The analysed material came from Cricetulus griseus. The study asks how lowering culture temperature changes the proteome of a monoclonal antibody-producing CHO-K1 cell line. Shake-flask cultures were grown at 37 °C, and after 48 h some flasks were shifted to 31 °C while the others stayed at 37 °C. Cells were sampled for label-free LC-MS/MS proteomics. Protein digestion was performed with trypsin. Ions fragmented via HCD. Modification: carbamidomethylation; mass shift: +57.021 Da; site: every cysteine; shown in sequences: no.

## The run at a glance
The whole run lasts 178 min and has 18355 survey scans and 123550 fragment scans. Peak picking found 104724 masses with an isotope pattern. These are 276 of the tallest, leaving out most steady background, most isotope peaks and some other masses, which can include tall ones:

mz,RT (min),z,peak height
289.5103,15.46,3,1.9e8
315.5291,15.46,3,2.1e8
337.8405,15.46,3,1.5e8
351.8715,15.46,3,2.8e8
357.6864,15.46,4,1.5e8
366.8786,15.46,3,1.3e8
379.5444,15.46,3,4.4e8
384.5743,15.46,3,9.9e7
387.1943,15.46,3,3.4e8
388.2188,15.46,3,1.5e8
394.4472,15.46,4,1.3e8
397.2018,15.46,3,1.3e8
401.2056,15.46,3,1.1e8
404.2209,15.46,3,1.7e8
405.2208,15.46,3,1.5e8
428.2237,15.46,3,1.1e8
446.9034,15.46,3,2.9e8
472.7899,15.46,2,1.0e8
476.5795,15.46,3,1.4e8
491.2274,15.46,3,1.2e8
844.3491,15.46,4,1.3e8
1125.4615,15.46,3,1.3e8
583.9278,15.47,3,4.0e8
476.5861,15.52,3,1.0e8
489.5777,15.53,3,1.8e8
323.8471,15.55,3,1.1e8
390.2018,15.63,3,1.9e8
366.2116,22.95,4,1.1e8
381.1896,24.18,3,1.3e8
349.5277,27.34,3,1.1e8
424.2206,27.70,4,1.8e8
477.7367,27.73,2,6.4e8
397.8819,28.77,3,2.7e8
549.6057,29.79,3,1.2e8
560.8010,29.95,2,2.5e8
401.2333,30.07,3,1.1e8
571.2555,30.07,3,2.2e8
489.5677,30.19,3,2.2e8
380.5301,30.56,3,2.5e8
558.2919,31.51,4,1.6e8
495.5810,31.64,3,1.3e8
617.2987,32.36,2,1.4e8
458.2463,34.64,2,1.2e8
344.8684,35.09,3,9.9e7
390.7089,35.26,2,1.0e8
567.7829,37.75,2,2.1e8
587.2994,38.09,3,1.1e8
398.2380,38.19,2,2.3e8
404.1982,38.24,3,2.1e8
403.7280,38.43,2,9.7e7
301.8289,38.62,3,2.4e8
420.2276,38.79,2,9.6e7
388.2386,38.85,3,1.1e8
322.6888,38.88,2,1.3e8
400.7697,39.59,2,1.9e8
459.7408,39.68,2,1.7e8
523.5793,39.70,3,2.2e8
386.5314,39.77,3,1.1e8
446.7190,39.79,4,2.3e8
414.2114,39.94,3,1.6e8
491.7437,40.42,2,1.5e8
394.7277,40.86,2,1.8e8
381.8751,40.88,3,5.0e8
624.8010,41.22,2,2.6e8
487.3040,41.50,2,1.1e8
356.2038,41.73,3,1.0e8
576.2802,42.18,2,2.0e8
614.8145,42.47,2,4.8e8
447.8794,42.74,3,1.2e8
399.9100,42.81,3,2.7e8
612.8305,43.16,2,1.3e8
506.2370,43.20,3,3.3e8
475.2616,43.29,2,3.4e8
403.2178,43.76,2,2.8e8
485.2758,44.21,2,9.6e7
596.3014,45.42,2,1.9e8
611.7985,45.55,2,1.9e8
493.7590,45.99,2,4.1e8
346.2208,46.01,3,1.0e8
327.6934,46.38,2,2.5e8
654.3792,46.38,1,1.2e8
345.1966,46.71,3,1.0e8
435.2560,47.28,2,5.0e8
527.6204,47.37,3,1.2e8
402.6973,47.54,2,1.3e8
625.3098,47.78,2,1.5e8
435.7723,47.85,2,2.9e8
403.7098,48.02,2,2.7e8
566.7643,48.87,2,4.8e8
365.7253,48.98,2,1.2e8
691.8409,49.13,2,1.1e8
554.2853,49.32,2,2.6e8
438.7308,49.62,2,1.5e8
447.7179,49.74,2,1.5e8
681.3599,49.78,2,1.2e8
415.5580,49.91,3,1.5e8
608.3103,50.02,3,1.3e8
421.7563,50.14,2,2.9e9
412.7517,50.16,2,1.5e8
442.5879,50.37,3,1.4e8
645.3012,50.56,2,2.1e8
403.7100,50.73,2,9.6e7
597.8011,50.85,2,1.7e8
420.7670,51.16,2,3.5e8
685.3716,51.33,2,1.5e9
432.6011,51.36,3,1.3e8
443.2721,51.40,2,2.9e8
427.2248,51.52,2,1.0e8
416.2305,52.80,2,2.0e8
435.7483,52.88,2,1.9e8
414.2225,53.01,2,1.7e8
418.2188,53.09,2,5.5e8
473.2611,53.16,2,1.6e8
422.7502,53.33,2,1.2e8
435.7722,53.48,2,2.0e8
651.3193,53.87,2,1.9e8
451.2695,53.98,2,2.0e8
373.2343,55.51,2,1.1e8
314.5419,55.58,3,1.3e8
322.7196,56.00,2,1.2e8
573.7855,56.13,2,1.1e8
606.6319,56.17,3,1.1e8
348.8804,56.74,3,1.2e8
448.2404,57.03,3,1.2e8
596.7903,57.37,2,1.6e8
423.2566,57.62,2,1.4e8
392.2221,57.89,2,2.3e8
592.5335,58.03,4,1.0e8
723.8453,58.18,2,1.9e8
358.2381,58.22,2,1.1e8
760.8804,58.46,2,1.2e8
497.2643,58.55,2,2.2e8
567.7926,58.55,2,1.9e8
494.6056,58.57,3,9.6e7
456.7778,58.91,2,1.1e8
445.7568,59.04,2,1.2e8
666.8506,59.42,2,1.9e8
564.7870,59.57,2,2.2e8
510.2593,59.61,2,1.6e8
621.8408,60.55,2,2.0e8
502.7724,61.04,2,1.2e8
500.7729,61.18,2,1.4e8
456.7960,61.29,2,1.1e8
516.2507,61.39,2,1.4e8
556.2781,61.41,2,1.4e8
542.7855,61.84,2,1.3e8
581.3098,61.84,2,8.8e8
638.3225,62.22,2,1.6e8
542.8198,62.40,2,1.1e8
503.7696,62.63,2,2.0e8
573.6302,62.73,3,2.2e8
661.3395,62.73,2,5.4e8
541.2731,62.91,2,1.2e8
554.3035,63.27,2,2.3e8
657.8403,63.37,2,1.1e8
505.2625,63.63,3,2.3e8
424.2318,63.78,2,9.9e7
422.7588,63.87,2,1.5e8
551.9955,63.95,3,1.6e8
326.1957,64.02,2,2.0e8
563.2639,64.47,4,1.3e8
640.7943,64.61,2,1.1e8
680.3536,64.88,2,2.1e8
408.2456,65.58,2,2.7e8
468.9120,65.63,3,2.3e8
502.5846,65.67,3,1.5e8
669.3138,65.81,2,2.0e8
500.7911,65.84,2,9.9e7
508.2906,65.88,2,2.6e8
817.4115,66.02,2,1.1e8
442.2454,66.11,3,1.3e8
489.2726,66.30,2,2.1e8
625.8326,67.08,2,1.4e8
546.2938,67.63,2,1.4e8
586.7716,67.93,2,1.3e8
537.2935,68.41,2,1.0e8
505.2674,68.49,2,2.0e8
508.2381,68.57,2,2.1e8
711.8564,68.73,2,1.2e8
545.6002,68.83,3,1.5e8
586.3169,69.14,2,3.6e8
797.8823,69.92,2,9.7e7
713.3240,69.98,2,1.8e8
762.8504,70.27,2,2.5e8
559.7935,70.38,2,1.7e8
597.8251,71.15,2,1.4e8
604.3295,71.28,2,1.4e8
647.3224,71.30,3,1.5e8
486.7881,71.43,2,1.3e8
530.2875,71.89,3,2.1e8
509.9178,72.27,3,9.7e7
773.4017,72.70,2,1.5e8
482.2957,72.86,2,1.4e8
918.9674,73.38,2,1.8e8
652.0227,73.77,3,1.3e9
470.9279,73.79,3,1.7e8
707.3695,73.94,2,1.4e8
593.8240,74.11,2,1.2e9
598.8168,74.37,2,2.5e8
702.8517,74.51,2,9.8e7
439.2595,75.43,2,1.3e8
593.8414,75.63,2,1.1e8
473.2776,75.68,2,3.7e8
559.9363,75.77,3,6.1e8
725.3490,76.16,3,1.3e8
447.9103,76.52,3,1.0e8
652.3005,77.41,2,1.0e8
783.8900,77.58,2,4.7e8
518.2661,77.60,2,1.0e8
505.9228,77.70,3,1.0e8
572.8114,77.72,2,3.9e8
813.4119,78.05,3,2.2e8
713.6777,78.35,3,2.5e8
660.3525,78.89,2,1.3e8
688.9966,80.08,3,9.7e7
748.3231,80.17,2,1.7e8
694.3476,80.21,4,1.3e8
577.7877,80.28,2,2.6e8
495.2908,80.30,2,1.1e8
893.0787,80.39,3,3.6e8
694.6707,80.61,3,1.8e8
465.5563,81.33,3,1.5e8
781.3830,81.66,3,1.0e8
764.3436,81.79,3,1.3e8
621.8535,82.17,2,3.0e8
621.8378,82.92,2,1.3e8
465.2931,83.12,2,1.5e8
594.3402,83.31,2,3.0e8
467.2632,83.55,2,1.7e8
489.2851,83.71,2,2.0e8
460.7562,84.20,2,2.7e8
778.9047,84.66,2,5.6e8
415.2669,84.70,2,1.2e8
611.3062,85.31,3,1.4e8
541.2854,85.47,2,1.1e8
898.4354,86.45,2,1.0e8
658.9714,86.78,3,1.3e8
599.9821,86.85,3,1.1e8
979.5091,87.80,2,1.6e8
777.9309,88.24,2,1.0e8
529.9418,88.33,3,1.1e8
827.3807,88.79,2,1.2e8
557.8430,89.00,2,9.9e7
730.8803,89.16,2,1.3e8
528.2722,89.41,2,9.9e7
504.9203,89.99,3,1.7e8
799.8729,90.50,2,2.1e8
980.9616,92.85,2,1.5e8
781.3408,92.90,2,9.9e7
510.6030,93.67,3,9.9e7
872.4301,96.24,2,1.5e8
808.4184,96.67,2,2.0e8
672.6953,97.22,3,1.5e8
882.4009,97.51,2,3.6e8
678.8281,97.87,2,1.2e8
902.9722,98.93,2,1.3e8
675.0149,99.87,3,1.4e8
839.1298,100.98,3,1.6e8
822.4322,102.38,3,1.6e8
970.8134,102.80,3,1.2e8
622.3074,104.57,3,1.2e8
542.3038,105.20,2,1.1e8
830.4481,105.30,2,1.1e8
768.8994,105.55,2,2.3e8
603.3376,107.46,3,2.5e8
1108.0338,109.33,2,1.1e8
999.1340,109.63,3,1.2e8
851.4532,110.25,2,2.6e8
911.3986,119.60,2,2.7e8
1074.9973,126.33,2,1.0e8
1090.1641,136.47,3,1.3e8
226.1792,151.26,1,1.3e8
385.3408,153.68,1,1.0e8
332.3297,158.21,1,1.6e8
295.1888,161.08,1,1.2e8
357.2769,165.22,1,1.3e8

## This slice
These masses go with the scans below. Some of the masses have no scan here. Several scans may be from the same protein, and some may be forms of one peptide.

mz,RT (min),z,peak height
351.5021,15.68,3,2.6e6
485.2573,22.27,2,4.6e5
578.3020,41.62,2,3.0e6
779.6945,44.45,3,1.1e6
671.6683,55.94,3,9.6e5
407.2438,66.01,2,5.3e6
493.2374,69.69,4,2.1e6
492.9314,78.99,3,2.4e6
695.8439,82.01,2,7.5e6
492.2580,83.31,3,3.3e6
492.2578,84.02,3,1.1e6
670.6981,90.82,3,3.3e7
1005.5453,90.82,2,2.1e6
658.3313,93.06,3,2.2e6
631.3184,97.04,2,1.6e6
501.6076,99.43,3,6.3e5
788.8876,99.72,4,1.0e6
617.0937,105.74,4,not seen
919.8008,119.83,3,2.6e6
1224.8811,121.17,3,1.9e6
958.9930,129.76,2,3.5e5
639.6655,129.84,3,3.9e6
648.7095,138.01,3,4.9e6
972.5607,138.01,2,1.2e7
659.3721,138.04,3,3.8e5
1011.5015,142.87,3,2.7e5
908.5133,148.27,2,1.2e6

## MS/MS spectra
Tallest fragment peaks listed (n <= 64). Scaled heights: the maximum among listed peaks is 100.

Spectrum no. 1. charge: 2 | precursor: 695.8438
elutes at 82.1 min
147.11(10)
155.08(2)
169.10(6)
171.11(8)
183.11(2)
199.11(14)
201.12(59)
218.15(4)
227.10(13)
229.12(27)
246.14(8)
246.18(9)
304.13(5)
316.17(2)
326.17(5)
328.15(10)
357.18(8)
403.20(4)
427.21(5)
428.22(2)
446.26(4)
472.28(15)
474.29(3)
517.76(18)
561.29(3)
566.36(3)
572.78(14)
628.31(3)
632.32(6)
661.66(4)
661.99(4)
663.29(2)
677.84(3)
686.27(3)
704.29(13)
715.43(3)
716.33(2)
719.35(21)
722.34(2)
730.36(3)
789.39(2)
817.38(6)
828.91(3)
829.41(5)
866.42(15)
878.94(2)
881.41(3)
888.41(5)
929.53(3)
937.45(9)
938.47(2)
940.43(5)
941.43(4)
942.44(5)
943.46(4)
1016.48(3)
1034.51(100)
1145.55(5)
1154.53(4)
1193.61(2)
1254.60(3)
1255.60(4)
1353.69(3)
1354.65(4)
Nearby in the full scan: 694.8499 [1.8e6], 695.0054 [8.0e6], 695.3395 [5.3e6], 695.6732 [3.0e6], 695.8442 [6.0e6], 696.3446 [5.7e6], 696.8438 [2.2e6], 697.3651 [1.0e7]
Explained peaks:
ion	m/z
y1	147.11
y2	218.15
y4	446.26
y5	561.29
y6	632.32
y7	719.35
y8	866.42
y10	1034.51
y10^2+	517.76
b2	229.12
b3	357.18
y11-NH3	1145.55
y11-H2O^2+	572.78
a2	201.12
internal PA	169.10
internal PAFS	403.20
Peptide candidates:
* DLQPAFSADDIAK (99%)
Protein: DNA replication licensing factor MCM3 (Mcm3, A0A8C2LRD7)

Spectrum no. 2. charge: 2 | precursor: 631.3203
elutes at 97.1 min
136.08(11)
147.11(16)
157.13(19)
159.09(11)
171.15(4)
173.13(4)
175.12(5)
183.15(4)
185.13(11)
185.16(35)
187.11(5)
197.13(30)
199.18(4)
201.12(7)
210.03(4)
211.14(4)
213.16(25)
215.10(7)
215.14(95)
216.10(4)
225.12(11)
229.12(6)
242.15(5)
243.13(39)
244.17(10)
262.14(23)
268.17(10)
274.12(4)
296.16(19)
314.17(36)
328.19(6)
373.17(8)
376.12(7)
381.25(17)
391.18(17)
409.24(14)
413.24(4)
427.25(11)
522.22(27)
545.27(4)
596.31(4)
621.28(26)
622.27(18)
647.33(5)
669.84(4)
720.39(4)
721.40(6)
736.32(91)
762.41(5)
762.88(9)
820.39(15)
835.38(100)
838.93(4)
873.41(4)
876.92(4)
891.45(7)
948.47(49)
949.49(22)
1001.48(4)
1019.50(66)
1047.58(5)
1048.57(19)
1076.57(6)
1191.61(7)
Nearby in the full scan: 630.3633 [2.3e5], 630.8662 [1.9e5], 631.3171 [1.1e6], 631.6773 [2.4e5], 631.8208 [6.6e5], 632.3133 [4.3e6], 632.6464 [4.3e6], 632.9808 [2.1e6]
Explained peaks:
ion	m/z
y1	147.11
y2	262.14
y3	391.18
y4	522.22
y5	621.28
y6	736.32
y7	835.38
y8	948.47
y9	1019.50
b2	243.13
b3	314.17
b4	427.25
y3-H2O	373.17
b2-H2O	225.12
b3-H2O	296.16
b4-H2O	409.24
a2	215.14
internal LA-CO	157.13
internal LA	185.13
internal LV-CO	185.16
internal VD-CO	187.11
internal LV	213.16
internal VD	215.10
internal LVD	328.19
internal MED	376.12
Peptide candidates:
* ELALVDVMEDK (99%)
Protein: L-lactate dehydrogenase (I79_017480, G3I255)

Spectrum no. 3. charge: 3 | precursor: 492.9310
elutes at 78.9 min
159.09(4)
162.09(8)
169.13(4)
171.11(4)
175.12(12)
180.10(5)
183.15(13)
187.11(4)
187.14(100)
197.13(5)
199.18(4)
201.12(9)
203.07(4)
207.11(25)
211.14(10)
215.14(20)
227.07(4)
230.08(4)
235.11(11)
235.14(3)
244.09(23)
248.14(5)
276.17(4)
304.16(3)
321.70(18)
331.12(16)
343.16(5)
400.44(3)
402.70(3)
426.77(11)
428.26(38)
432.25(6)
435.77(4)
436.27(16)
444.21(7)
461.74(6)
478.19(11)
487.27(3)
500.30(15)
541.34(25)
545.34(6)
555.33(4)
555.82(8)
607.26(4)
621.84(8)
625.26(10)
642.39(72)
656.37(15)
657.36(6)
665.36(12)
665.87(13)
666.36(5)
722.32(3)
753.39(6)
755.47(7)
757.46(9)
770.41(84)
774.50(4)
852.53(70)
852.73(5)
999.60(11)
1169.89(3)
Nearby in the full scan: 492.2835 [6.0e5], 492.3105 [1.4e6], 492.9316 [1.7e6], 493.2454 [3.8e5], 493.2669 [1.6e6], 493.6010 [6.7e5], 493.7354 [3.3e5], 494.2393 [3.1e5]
Explained peaks:
ion	m/z
y1	175.12
y2	304.16
y3	432.25
y4	545.34
y5	642.39
y5^2+	321.70
y6	755.47
y7	852.53
y7^2+	426.77
y8	999.60
y8^2+	500.30
y10^2+	621.84
y11^2+	665.36
b2	235.11
b4	478.19
b5	625.26
b6	722.32
y9-H2O^2+	555.33
y9-NH3^2+	555.82
a2	207.11
internal PL-CO	183.15
internal SD	203.07
internal PL	211.14
internal DQ	244.09
internal SDQ	331.12
y11^2+ iso1	665.87
Peptide candidates:
* FSDQFPLPLKER (99%)
Protein: Transportin-1 (H671_2g5755, A0A061IFX0)

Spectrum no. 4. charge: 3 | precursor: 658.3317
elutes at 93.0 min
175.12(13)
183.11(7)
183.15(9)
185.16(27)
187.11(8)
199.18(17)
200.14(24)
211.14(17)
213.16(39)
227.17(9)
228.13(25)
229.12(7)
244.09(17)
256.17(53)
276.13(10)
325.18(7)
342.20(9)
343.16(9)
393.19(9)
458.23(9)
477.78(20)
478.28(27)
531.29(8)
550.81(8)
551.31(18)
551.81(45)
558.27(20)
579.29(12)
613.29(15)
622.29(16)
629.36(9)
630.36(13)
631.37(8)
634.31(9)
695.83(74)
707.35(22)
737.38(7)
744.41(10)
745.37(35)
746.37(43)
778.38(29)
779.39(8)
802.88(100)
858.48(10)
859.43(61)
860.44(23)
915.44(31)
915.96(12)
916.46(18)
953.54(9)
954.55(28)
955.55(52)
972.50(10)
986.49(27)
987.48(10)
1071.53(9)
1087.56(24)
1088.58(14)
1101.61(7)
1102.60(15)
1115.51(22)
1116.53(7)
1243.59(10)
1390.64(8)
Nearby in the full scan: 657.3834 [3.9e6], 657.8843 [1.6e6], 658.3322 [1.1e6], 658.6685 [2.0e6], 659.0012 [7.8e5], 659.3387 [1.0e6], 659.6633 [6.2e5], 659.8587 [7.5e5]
Explained peaks:
ion	m/z
y1	175.12
y3	393.19
y5	579.29
y6	707.35
y7	778.38
y8	915.44
y8^2+	458.23
y9	986.49
y10	1115.51
y10^2+	558.27
y11	1243.59
y11^2+	622.29
y12	1390.64
y12^2+	695.83
y13^2+	745.37
y14^2+	802.88
y15^2+	859.43
y16^2+	915.96
b3	256.17
b8	858.48
y11-H2O^2+	613.29
internal SV	187.11
internal LL-CO	199.18
internal LL	227.17
internal LD	229.12
internal FQ	276.13
internal LLD	342.20
y16^2+ iso1	916.46
Peptide candidates:
* AALLDVFQEAHAQSVSMR (99%)
Protein: DNA replication licensing factor MCM3 (Mcm3, A0A8C2LRD7)

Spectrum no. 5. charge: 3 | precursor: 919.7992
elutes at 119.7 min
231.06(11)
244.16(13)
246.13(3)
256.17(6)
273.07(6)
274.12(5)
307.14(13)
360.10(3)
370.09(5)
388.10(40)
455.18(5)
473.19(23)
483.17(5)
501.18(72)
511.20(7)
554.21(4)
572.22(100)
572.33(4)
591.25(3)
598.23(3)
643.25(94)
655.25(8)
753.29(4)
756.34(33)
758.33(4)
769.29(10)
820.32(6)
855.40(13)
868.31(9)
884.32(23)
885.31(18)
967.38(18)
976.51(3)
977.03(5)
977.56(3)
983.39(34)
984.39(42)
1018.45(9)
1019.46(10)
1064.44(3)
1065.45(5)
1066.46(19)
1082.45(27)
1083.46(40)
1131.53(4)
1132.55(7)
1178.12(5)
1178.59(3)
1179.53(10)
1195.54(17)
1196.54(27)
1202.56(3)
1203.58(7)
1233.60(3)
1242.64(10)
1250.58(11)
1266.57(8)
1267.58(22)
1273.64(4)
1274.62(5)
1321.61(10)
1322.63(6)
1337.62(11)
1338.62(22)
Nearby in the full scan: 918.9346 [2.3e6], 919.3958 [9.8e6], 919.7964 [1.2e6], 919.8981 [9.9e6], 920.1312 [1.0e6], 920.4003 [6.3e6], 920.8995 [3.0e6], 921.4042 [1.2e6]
Explained peaks: none
Peptide candidates: no reliable match

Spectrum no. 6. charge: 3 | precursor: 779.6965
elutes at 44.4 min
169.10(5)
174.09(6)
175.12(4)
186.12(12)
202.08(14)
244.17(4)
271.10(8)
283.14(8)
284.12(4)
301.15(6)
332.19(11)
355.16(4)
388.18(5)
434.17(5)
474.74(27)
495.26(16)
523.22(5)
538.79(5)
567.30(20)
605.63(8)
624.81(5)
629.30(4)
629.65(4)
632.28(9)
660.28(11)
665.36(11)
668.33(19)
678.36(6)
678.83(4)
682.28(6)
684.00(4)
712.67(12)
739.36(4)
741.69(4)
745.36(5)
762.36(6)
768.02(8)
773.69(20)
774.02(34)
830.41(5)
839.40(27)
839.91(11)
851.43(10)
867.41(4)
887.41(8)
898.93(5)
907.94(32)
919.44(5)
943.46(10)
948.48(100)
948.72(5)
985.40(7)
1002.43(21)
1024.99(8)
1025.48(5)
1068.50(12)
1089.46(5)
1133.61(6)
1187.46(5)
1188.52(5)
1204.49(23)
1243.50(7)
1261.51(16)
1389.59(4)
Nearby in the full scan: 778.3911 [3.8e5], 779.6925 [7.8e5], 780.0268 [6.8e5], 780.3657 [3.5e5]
Explained peaks: none
Peptide candidates: not identified

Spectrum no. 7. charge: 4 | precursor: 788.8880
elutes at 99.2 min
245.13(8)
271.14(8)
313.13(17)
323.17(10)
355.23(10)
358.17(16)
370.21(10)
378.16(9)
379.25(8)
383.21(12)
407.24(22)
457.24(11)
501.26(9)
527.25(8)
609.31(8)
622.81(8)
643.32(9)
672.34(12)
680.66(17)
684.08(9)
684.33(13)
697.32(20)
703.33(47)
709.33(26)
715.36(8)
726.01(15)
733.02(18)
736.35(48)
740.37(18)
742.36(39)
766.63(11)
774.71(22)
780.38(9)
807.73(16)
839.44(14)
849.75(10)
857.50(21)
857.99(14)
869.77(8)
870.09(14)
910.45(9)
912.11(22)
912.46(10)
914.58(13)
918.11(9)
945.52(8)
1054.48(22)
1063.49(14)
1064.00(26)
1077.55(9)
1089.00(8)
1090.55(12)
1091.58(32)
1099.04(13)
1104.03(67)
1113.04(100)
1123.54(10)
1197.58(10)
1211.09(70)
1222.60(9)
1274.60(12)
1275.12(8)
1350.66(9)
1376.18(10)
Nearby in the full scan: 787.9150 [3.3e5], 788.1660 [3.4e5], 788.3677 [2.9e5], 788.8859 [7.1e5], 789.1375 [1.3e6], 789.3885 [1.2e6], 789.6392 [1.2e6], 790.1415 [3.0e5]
Explained peaks:
ion	m/z
b4	407.24
b9^2+	501.26
b11^2+	622.81
b12^2+	672.34
b20^2+	1063.49
b20^3+	709.33
b21^2+	1113.04
b21^3+	742.36
b22^3+	774.71
b23^2+	1211.09
b23^3+	807.73
b24^3+	869.77
b26^2+	1376.18
b20-H2O^2+	1054.48
b21-H2O^2+	1104.03
a4	379.25
internal GVN	271.14
internal SGVN	358.17
internal GVNV	370.21
internal PVW	383.21
b20^2+ iso1	1064.00
Peptide candidates:
* LGVHPLSCHGWVLGEHGDSSVPVWSGVNVA (80%)
Protein: L-lactate dehydrogenase (I79_017480, G3I255), if the peptide is right

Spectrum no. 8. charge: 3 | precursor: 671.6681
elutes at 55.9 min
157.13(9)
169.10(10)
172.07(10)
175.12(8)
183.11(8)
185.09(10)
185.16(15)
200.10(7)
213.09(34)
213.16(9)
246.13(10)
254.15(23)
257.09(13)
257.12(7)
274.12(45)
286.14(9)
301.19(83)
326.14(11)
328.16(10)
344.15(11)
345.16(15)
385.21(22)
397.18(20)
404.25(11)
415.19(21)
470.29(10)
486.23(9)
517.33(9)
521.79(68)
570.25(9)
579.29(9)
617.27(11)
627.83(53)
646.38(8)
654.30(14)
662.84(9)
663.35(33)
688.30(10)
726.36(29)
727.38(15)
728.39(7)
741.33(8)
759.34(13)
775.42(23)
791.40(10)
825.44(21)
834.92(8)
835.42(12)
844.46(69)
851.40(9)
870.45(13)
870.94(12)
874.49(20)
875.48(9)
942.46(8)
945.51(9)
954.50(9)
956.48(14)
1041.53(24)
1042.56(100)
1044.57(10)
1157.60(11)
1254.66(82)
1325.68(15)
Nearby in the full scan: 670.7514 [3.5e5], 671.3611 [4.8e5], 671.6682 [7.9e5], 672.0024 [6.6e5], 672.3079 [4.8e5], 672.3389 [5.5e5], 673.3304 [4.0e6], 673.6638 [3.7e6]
Explained peaks:
ion	m/z
y3	404.25
y4	517.33
y5	646.38
y6	775.42
y7	874.49
y8	945.51
y9	1042.56
y9^2+	521.79
y10	1157.60
y10^2+	579.29
y11	1254.66
y11^2+	627.83
y12	1325.68
y12^2+	663.35
y14^2+	727.38
y16^2+	791.40
y17^2+	834.92
y18^2+	870.45
b2	274.12
b3	345.16
b7	617.27
b8	688.30
b9	759.34
b9-H2O	741.33
a2	246.13
internal AP	169.10
internal PD-CO	185.09
internal AGA	200.10
internal PD	213.09
internal GAGA	257.12
y17^2+ iso1	835.42
Peptide candidates:
* LCASGAGAAPDPAVEEIKEK (99%)
Protein: Cytosolic Fe-S cluster assembly factor NUBP1 (Nubp1, A0A061HZP1)

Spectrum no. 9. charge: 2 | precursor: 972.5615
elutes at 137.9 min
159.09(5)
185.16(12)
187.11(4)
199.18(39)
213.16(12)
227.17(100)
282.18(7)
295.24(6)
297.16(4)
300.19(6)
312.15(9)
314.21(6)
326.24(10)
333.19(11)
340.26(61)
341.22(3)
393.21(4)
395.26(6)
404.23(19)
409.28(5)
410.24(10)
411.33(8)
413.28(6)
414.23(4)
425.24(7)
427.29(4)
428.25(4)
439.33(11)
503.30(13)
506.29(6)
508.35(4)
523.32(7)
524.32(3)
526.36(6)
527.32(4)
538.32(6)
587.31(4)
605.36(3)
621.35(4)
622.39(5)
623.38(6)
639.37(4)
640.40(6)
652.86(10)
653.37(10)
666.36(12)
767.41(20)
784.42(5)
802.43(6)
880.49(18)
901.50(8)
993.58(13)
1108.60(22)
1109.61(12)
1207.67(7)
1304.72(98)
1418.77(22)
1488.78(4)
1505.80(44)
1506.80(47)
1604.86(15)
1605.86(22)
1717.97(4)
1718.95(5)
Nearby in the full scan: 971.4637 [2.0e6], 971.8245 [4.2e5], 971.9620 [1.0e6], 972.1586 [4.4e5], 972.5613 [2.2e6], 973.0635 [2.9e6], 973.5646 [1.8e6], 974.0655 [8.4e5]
Explained peaks:
ion	m/z
y2	333.19
y3	404.23
y4	503.30
y5	666.36
y6	767.41
y7	880.49
y8	993.58
y9	1108.60
y10	1207.67
y11	1304.72
y11^2+	652.86
y12	1418.77
y13	1505.80
y14	1604.86
b2	227.17
b3	340.26
b4	439.33
b5	526.36
b6	640.40
y13-NH3	1488.78
b5-H2O	508.35
b6-H2O	622.39
b6-NH3	623.38
a2	199.18
a4	411.33
internal IV-CO	185.16
internal VS	187.11
internal IV	213.16
internal IVS-H2O	282.18
internal IVS	300.19
internal PVD	312.15
internal LIV	326.24
internal LIVS	413.28
internal IVSN	414.23
internal PVDI	425.24
internal PVDIL	538.32
internal PVDILT	639.37
immonium W	159.09
y13 iso1	1506.80
y14 iso1	1605.86
Peptide candidates:
* LLIVSNPVDILTYVAWK (95%)
Protein: L-lactate dehydrogenase (I79_017480, G3I255)

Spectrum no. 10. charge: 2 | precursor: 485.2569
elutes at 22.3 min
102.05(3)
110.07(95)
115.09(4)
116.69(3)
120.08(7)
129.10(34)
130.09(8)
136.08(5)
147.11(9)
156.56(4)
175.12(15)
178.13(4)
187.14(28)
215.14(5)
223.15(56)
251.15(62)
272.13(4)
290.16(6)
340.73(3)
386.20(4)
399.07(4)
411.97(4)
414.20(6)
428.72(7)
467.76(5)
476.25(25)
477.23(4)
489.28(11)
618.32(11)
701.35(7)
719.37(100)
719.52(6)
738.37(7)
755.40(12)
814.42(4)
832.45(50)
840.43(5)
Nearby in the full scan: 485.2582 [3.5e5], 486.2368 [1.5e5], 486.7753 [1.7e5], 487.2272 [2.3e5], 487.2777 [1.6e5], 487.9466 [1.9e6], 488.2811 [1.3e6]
Explained peaks:
ion	m/z
y1	175.12
y4	489.28
y5	618.32
y6	719.37
y7	832.45
b2	251.15
y2-NH3	272.13
y6-H2O	701.35
a2	223.15
prec-H2O^2+	476.25
internal LT-CO	187.14
internal LT	215.14
immonium E	102.05
immonium H	110.07
Peptide candidates:
* HLTESINR (99%)
Protein: DNA replication licensing factor MCM3 (Mcm3, A0A8C2LRD7)

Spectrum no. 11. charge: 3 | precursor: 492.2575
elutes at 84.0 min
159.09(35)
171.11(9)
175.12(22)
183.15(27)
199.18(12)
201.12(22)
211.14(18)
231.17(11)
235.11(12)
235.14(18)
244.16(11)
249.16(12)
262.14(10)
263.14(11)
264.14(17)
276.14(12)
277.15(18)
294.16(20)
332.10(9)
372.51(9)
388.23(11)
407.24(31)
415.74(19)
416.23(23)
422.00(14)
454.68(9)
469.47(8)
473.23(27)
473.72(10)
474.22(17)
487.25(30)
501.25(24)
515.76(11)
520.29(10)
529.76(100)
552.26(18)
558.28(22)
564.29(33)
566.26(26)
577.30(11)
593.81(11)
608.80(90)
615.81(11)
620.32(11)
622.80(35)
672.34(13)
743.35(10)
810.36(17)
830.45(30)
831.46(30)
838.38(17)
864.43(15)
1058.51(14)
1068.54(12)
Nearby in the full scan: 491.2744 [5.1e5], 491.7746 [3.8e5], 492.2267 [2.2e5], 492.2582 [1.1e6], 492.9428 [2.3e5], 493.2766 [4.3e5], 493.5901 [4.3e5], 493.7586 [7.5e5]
Explained peaks:
ion	m/z
y2	231.17
y9	1068.54
b2	171.11
b4	407.24
b8	864.43
b9^2+	501.25
b10	1058.51
b10^2+	529.76
b11^2+	622.80
b12^2+	672.34
internal GVH	294.16
immonium W	159.09
Peptide candidates:
* LGVHPLSCHGWVL (99%)
Protein: L-lactate dehydrogenase (I79_017480, G3I255)

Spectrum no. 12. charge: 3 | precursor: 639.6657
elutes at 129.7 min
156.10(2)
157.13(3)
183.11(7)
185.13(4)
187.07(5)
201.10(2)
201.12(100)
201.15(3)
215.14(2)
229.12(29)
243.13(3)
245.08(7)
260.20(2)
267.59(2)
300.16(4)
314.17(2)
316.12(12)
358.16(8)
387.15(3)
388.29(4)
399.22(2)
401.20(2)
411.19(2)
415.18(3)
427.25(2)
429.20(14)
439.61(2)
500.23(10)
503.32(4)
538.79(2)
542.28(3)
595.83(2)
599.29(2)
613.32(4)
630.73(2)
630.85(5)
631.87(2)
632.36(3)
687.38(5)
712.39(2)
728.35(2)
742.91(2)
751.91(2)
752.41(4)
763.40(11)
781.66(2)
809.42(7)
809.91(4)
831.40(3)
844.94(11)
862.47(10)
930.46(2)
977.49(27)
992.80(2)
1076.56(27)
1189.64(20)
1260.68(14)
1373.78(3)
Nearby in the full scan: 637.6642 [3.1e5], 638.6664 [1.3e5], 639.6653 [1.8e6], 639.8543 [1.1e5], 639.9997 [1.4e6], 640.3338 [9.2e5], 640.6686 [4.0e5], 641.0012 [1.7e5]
Explained peaks:
ion	m/z
y2	260.20
y3	388.29
y4	503.32
y5	632.36
y6	763.40
y7	862.47
y8	977.49
y9	1076.56
y9^2+	538.79
y10	1189.64
y11	1260.68
y11^2+	630.85
y12	1373.78
y12^2+	687.38
y13^2+	751.91
y14^2+	809.42
y15^2+	844.94
b2	229.12
b3	300.16
b4	415.18
b7	728.35
y13-H2O^2+	742.91
a2	201.12
internal LA-CO	157.13
internal LA	185.13
internal AD	187.07
internal EL-CO	215.14
internal EL	243.13
internal DE	245.08
internal ELA	314.17
internal ADE	316.12
internal DEL	358.16
internal ALVD	399.22
internal LADE	429.20
Peptide candidates:
* DLADELALVDVMEDKLK (99%)
Protein: L-lactate dehydrogenase (I79_017480, G3I255)

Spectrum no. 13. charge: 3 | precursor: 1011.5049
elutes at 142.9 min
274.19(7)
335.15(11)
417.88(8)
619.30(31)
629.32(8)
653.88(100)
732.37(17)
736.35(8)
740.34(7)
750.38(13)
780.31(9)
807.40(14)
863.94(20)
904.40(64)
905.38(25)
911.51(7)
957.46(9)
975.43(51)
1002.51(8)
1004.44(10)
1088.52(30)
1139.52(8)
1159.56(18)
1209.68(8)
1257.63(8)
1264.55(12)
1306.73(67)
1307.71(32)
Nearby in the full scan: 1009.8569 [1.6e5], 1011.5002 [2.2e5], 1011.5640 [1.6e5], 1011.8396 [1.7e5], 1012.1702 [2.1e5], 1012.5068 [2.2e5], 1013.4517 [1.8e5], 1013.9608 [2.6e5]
Explained peaks:
ion	m/z
y2	274.19
y8	904.40
y9	975.43
y10	1088.52
y11	1159.56
b11	1257.63
b11^2+	629.32
b13^2+	750.38
b14^2+	807.40
b15^2+	863.94
Peptide candidates:
* TQALMLHIDSFIENLFALAGDEEAEVR (90%)
Protein: Transportin-1 (H671_2g5755, A0A061IFX0)

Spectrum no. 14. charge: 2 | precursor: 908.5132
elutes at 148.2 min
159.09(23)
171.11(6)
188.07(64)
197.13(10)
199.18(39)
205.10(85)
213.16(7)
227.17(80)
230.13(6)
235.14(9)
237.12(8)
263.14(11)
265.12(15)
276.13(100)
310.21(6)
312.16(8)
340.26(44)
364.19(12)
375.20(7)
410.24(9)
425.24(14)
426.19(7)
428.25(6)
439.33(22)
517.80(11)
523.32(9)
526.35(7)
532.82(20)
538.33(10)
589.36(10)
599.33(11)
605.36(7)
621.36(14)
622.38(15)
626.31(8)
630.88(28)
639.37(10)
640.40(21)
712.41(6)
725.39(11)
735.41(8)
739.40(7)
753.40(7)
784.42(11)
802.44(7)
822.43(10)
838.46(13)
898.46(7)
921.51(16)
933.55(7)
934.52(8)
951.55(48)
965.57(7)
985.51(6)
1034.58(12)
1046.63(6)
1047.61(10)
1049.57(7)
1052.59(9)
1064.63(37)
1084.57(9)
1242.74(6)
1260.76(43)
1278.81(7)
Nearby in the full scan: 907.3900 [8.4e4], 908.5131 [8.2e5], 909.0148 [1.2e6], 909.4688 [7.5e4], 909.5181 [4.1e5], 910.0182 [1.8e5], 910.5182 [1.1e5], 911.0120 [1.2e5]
Relative to scan 9, this peptide measures about 128.10 Da lighter. The peaks in common include that scan's b2, b3, b4, b5 and b6. Moved by the same mass: scan 9's y2 to 205.10 (y1 here), y3 to 276.13 (y2 here), y4 to 375.20 (y3 here).
Explained peaks:
ion	m/z
y1	205.10
y2	276.13
y3	375.20
b2	227.17
b3	340.26
b4	439.33
b5	526.35
b6	640.40
b9	951.55
b10	1064.63
b6-H2O	622.38
b9-H2O	933.55
b9-NH3	934.52
b10-H2O	1046.63
b10-NH3	1047.61
b12-H2O	1260.76
a2	199.18
internal VA	171.11
internal PV	197.13
internal IV	213.16
internal YV-CO	235.14
internal TY-CO	237.12
internal YV	263.14
internal TY	265.12
internal PVD	312.16
internal TYV	364.19
internal PVDI	425.24
internal PVDIL	538.33
internal PVDILT	639.37
immonium W	159.09
Peptide candidates:
* LLIVSNPVDILTYVAW (75%)
* ILIVSNPVDILTYVAW (25%)
I/L variants: identical fragment masses.
Protein: L-lactate dehydrogenase (I79_017480, G3I255)

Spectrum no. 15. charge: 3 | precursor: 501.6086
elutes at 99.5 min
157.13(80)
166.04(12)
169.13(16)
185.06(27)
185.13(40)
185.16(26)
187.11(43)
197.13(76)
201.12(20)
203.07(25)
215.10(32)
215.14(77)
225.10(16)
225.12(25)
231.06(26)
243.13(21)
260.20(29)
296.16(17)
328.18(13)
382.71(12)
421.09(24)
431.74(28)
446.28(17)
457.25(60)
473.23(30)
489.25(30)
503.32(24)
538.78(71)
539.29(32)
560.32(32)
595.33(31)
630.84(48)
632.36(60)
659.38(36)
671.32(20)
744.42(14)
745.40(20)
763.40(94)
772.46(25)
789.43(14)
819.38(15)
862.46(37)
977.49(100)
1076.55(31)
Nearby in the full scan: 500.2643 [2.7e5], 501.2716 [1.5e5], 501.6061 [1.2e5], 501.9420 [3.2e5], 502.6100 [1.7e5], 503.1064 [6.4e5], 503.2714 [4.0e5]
Relative to scan 2, this peptide measures about 241.18 Da heavier. Shared peaks include scan 2's b2. Shifted by that mass: scan 2's y2 to 503.32 (y4 here), y3 to 632.36 (y5 here), y4 to 763.40 (y6 here), y5 to 862.46 (y7 here), y6 to 977.49 (y8 here).
Explained peaks:
ion	m/z
y2	260.20
y4	503.32
y5	632.36
y6	763.40
y7	862.46
y7^2+	431.74
y8	977.49
y8^2+	489.25
y9	1076.55
y9^2+	538.78
y10^2+	595.33
y11^2+	630.84
b2	243.13
b2-H2O	225.12
b3-H2O	296.16
a2	215.14
internal LA-CO	157.13
internal LA	185.13
internal VD-CO	187.11
internal VD	215.10
Peptide candidates:
* ELALVDVMEDKLK (99%)
Protein: L-lactate dehydrogenase (I79_017480, G3I255)

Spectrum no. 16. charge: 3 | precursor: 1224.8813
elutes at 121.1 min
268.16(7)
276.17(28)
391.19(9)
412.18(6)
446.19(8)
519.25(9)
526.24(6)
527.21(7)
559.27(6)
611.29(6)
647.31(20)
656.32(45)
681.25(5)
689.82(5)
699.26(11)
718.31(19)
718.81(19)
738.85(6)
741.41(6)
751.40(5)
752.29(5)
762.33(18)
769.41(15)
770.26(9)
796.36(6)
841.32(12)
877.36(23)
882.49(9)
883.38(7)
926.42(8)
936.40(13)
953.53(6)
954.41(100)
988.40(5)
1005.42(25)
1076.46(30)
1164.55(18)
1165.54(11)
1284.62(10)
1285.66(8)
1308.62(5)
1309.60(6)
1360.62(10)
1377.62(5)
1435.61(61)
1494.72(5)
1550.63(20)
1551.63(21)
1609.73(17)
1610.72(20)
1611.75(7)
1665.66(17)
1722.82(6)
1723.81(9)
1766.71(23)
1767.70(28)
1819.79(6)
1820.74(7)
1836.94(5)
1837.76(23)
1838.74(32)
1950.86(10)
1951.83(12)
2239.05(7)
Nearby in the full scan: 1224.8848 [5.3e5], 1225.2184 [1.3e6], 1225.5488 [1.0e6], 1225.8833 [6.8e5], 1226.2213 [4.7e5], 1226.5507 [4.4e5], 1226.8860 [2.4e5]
Explained peaks:
ion	m/z
y2	276.17
y3	391.19
y4	519.25
y5	647.31
y6	762.33
y7	877.36
y8	1005.42
y9	1076.46
y12	1435.61
y12^2+	718.31
y13	1550.63
y14	1665.66
y15	1766.71
y16	1837.76
y17	1950.86
b9	841.32
b10	954.41
b12	1164.55
b14	1308.62
b16	1494.72
b17	1609.73
b18	1722.82
y8-NH3	988.40
y16-NH3	1820.74
b8-H2O	752.29
b10-H2O	936.40
b15-H2O	1377.62
a10	926.42
internal PLG	268.16
internal PGEQ	412.18
internal PGEQD	527.21
y12^2+ iso1	718.81
y13 iso1	1551.63
b17 iso1	1610.72
y15 iso1	1767.70
Peptide candidates:
* APGEQDGDALPLGSSVDILATDDPDFAQDDQQDTR (99%)
Protein: DNA replication licensing factor MCM3 (Mcm3, A0A8C2LRD7)

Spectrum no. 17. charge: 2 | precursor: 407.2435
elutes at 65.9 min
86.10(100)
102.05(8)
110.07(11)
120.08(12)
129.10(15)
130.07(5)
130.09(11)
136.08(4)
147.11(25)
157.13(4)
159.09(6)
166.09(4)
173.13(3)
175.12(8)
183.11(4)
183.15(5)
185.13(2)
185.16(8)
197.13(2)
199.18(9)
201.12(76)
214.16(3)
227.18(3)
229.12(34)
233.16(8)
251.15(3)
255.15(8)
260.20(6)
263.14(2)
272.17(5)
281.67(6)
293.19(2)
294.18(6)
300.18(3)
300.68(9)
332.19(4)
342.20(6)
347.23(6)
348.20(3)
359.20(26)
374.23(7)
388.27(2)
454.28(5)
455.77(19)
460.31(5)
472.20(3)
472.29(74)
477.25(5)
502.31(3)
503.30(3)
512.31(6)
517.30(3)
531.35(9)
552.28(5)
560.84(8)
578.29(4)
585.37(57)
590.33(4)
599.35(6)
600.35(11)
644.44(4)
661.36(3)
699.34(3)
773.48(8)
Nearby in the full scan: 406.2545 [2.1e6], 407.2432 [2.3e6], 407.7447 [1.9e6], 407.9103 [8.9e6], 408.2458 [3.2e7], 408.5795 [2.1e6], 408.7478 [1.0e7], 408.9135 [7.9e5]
Explained peaks:
ion	m/z
y1	175.12
y2	272.17
y3	359.20
y4	472.29
y5	585.37
y5^2+	293.19
b2	229.12
b3	342.20
y2-NH3	255.15
y4-H2O	454.28
a2	201.12
internal LI-CO	199.18
internal LI	227.18
immonium L/I	86.10
Peptide candidates:
* DLILSPR (98%)
Protein: Splicing factor 3B subunit 3 (Sf3b3, G3HAF4)
Another precursor seems to contribute: TPLHEIALSIK, charge 3, m/z 407.91; its peaks: y1 147.11, y2 260.20, y3 347.23, y4 460.31, y5 531.35, b5 578.29, y7 773.48

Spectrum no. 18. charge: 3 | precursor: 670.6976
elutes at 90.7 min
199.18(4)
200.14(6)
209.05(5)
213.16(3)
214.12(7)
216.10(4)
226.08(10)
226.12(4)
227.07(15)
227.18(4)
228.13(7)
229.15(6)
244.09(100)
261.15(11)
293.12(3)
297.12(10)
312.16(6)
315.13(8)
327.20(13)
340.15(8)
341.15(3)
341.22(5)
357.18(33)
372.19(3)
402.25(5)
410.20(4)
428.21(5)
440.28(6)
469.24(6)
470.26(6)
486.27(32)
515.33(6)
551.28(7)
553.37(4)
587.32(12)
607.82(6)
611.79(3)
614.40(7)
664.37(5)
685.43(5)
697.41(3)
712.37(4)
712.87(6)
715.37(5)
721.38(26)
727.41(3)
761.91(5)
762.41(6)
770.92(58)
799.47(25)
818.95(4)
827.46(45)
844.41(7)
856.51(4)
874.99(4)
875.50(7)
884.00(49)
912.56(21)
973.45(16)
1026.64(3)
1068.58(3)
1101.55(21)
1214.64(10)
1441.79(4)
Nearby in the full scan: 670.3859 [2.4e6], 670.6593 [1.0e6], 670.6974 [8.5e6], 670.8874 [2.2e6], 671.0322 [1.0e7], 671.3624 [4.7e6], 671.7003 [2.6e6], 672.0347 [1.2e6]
Explained peaks:
ion	m/z
y2	261.15
y4	486.27
y5	587.32
y6	715.37
y7	844.41
y8	973.45
y9	1101.55
y9^2+	551.28
y10	1214.64
y10^2+	607.82
y11^2+	664.37
y12^2+	721.38
y13^2+	770.92
y14^2+	827.46
y15^2+	884.00
b2	244.09
b3	357.18
b4	470.26
y3-NH3	372.19
y4-NH3	469.24
y12-H2O^2+	712.37
y12-NH3^2+	712.87
y13-H2O^2+	761.91
y13-NH3^2+	762.41
y14-NH3^2+	818.95
y15-H2O^2+	874.99
b2-H2O	226.08
b2-NH3	227.07
b3-NH3	340.15
a2	216.10
internal LI-CO	199.18
internal NL-CO	200.14
internal IV	213.16
internal VN	214.12
internal PQ	226.12
internal LI	227.18
internal NL	228.13
internal IVN	327.20
internal NLL	341.22
internal LIVN	440.28
y15-H2O^2+ iso1	875.50
Peptide candidates:
* DQLIVNLLKEEQTPQNK (99%)
Protein: L-lactate dehydrogenase (I79_017480, G3I255)
Another precursor seems to contribute: EANLLNAVIVQR, charge 2, m/z 670.39; its peaks: b3 315.13, b4 428.21, y4 515.33, y5 614.40, y6 685.43, y7 799.47, y8 912.56

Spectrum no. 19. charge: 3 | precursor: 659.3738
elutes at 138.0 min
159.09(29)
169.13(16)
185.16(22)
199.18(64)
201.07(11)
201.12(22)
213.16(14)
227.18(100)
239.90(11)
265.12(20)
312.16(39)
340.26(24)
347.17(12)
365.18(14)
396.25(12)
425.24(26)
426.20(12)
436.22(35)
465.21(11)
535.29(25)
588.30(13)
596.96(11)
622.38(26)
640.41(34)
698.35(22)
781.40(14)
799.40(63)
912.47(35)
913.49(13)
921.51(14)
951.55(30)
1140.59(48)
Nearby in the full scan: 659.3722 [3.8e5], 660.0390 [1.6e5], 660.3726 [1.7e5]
Compared with scan 9, the neutral mass is about 31.99 Da heavier. Shared peaks include that scan's b2, b3 and b6. Shifted by that mass: that scan's y2 to 365.18, y3 to 436.22, y4 to 535.29, y5 to 698.35, y6 to 799.40.
Explained peaks:
ion	m/z
y2	365.18
y3	436.22
y4	535.29
y5	698.35
y6	799.40
y7	912.47
y9	1140.59
b2	227.18
b3	340.26
b6	640.41
b9	951.55
y2-H2O	347.17
y6-H2O	781.40
b6-H2O	622.38
a2	199.18
internal IV-CO	185.16
internal IV	213.16
internal TY	265.12
internal PVD	312.16
internal PVDI	425.24
internal NPVD	426.20
immonium W	159.09
Peptide candidates:
* LLIVSNPVDILTYVAW[Dioxidation]K (70%)
* ILIVSNPVDILTYVAW[Dioxidation]K (20%)
I/L variants: identical fragment masses.
Protein: L-lactate dehydrogenase (I79_017480, G3I255)

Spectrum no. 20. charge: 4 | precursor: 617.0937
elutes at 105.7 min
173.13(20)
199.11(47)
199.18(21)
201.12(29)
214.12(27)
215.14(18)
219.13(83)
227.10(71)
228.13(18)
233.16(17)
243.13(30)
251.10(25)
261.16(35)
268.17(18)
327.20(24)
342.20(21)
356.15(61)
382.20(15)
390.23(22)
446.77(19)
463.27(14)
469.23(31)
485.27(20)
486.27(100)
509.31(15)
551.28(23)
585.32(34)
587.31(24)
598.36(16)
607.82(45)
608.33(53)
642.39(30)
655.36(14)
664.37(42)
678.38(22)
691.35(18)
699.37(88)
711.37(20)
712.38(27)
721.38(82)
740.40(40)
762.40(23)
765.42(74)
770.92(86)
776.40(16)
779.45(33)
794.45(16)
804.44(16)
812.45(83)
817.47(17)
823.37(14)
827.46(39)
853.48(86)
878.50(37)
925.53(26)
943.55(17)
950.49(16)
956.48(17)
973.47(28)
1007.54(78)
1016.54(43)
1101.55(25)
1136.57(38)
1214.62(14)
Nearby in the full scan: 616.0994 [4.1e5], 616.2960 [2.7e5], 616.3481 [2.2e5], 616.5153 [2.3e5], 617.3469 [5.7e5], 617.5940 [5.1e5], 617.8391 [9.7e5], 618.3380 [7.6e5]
Compared with scan 18, this peptide measures about 455.27 Da heavier. Recurring here: that scan's y9, y9^2+, y10, y10^2+, y11^2+, y12^2+, y13^2+ and y14^2+. Moved by the same mass: that scan's b2 to 699.37 (b6 here), b3 to 812.45 (b7 here), b4 to 925.53 (b8 here).
Explained peaks:
ion	m/z
y2	261.16
y4	486.27
y5	587.31
y8	973.47
y9	1101.55
y9^2+	551.28
y10	1214.62
y10^2+	607.82
y11^2+	664.37
y12^2+	721.38
y13^2+	770.92
y14^2+	827.46
b6	699.37
b7	812.45
b8	925.53
b8^2+	463.27
y4-NH3	469.23
y11-H2O^2+	655.36
y12-H2O^2+	712.38
y13-NH3^2+	762.40
b7-H2O	794.45
internal IVN	327.20
internal LKDQ	485.27
Peptide candidates:
* [Acetyl]-ATLKDQLIVNLLKEEQTPQNK (90%)
* ATLK[Acetyl]DQLIVNLLKEEQTPQNK (10%)
The site of the modification is ambiguous.
Protein: L-lactate dehydrogenase (I79_017480, G3I255)

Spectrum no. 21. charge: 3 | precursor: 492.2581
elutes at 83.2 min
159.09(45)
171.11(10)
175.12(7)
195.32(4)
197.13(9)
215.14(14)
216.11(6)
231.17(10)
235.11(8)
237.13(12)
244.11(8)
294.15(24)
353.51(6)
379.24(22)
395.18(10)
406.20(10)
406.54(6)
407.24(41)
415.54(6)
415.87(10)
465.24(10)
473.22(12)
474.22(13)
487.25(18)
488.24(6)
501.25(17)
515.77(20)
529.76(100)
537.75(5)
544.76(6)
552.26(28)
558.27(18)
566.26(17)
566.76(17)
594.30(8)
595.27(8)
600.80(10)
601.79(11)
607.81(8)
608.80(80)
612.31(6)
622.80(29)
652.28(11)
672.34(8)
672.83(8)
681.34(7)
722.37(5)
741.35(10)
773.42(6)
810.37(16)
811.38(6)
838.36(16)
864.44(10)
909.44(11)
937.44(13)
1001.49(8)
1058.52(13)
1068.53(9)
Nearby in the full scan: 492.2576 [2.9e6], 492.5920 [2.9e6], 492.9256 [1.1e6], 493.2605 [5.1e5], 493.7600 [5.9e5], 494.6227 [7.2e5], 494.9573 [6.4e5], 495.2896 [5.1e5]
Same precursor as scan 11. Shared peaks include scan 11's b8, b9^2+, b10, b10^2+, b11^2+, b12^2+, y2 and y9.
Explained peaks:
ion	m/z
y2	231.17
y9	1068.53
y12^2+	681.34
b2	171.11
b4	407.24
b8	864.44
b9	1001.49
b9^2+	501.25
b10	1058.52
b10^2+	529.76
b11^2+	622.80
b12^2+	672.34
y10-H2O^2+	594.30
a4	379.24
internal GVH	294.15
internal PLSCH	595.27
internal PLSCHG	652.28
immonium W	159.09
Peptide candidates:
* LGVHPLSCHGWVL (99%)
Protein: L-lactate dehydrogenase (I79_017480, G3I255)

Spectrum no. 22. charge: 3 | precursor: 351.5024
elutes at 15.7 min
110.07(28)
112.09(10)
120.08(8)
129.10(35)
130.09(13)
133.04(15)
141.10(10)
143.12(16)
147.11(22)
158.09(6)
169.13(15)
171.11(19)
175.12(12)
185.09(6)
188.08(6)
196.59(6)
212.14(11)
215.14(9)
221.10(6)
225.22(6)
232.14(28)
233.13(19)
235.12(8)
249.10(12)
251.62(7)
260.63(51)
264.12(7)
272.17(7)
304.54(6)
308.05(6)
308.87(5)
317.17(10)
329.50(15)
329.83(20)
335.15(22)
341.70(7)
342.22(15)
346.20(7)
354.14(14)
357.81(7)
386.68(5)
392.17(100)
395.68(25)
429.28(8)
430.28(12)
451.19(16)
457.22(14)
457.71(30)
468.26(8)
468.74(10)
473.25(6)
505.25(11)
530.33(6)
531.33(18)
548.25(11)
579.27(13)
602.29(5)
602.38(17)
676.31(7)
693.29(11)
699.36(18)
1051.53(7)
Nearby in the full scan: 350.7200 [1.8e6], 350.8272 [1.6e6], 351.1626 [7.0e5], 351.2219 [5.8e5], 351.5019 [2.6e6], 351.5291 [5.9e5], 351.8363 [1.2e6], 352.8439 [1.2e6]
Explained peaks:
ion	m/z
y1	175.12
y2	232.14
y3	392.17
y3^2+	196.59
y4	505.25
y6	699.36
b3	354.14
b4	451.19
b5	548.25
y1-NH3	158.09
y3-NH3^2+	188.08
immonium H	110.07
immonium R-NH3	112.09
immonium C(cam)	133.04
Peptide candidates:
* SEHPPLCGR (99%)
Protein: Splicing factor 3B subunit 3 (Sf3b3, G3HAF4)

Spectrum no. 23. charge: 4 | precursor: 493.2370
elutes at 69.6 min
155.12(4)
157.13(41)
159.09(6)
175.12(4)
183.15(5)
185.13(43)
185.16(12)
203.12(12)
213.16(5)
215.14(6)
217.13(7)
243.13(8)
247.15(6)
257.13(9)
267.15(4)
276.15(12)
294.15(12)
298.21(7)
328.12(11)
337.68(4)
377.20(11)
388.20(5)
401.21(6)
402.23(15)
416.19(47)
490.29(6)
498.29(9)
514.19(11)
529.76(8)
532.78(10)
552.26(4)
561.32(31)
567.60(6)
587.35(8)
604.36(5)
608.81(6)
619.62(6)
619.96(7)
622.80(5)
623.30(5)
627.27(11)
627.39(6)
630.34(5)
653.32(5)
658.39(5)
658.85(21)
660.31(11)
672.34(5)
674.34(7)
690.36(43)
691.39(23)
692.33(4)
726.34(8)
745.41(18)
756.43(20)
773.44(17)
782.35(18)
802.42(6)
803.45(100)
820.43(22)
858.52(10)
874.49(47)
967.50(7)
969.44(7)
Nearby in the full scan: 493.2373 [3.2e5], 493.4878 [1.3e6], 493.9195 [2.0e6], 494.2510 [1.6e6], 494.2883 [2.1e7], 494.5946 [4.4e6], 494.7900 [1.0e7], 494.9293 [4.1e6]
Relative to scan 21, this peptide measures about 495.17 Da heavier. Shared peaks include scan 21's b10^2+, b11^2+ and b12^2+. Moved by the same mass: that scan's y2 to 726.34 (y7 here).
Explained peaks:
ion	m/z
y3	328.12
y5	514.19
y6	627.27
y7	726.34
y9	969.44
y14^2+	782.35
y15^3+	567.60
y17^3+	619.62
b10^2+	529.76
b11^2+	622.80
b12^2+	672.34
immonium W	159.09
y17^3+ iso1	619.96
b11^2+ iso1	623.30
Peptide candidates:
* LGVHPLSCHGWVLGEHGD (90%)
Protein: L-lactate dehydrogenase (I79_017480, G3I255)

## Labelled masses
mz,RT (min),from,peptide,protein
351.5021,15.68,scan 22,SEHPPLCGR,Sf3b3
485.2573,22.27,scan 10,HLTESINR,Mcm3
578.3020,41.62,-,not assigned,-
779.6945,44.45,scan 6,not assigned,-
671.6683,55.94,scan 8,LCASGAGAAPDPAVEEIKEK,Nubp1
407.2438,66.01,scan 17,DLILSPR,Sf3b3
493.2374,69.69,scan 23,LGVHPLSCHGWVLGEHGD,L-lactate dehydrogenase (G3I255)
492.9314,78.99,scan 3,FSDQFPLPLKER,Transportin-1 (A0A061IFX0)
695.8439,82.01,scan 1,DLQPAFSADDIAK,Mcm3
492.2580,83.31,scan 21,LGVHPLSCHGWVL,L-lactate dehydrogenase (G3I255)
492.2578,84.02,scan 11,LGVHPLSCHGWVL,L-lactate dehydrogenase (G3I255)
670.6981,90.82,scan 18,DQLIVNLLKEEQTPQNK,L-lactate dehydrogenase (G3I255)
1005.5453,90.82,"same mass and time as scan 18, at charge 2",DQLIVNLLKEEQTPQNK,L-lactate dehydrogenase (G3I255)
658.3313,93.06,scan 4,AALLDVFQEAHAQSVSMR,Mcm3
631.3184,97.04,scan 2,ELALVDVMEDK,L-lactate dehydrogenase (G3I255)
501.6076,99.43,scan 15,ELALVDVMEDKLK,L-lactate dehydrogenase (G3I255)
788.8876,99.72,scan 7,LGVHPLSCHGWVLGEHGDSSVPVWSGVNVA (uncertain),"L-lactate dehydrogenase (G3I255), if the peptide is right"
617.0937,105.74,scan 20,[Acetyl]-ATLKDQLIVNLLKEEQTPQNK (site uncertain),L-lactate dehydrogenase (G3I255)
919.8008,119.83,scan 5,not assigned,-
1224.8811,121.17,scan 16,APGEQDGDALPLGSSVDILATDDPDFAQDDQQDTR,Mcm3
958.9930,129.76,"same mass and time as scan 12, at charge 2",DLADELALVDVMEDKLK,L-lactate dehydrogenase (G3I255)
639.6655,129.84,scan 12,DLADELALVDVMEDKLK,L-lactate dehydrogenase (G3I255)
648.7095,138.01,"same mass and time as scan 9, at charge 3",LLIVSNPVDILTYVAWK,L-lactate dehydrogenase (G3I255)
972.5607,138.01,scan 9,LLIVSNPVDILTYVAWK,L-lactate dehydrogenase (G3I255)
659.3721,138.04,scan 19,LLIVSNPVDILTYVAW[Dioxidation]K (I or L uncertain),L-lactate dehydrogenase (G3I255)
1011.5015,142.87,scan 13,TQALMLHIDSFIENLFALAGDEEAEVR,Transportin-1 (A0A061IFX0)
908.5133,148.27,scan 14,LLIVSNPVDILTYVAW (I or L uncertain),L-lactate dehydrogenase (G3I255)

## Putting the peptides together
- Scans 1, 4, 10 and 16: 4 peptides of DNA replication licensing factor MCM3 (Mcm3, A0A8C2LRD7). These scans cover residues 271-283, 509-543 and 748-773 of its 807 residues.
- Scans 2, 9, 11, 12, 14, 15, 18, 19, 20, 21 and 23: 9 peptides of L-lactate dehydrogenase (I79_017480, G3I255). These scans cover residues 31-51, 72-88, 162-178 and 228-245 of its 382 residues. Scan 7 may belong here too.
- Scans 3 and 13: 2 peptides of Transportin-1 (H671_2g5755, A0A061IFX0). These scans cover residues 216-242 and 882-893 of its 900 residues.
- Scans 17 and 22: 2 peptides of Splicing factor 3B subunit 3 (Sf3b3, G3HAF4). These scans cover residues 912-918 and 1150-1158 of its 1217 residues.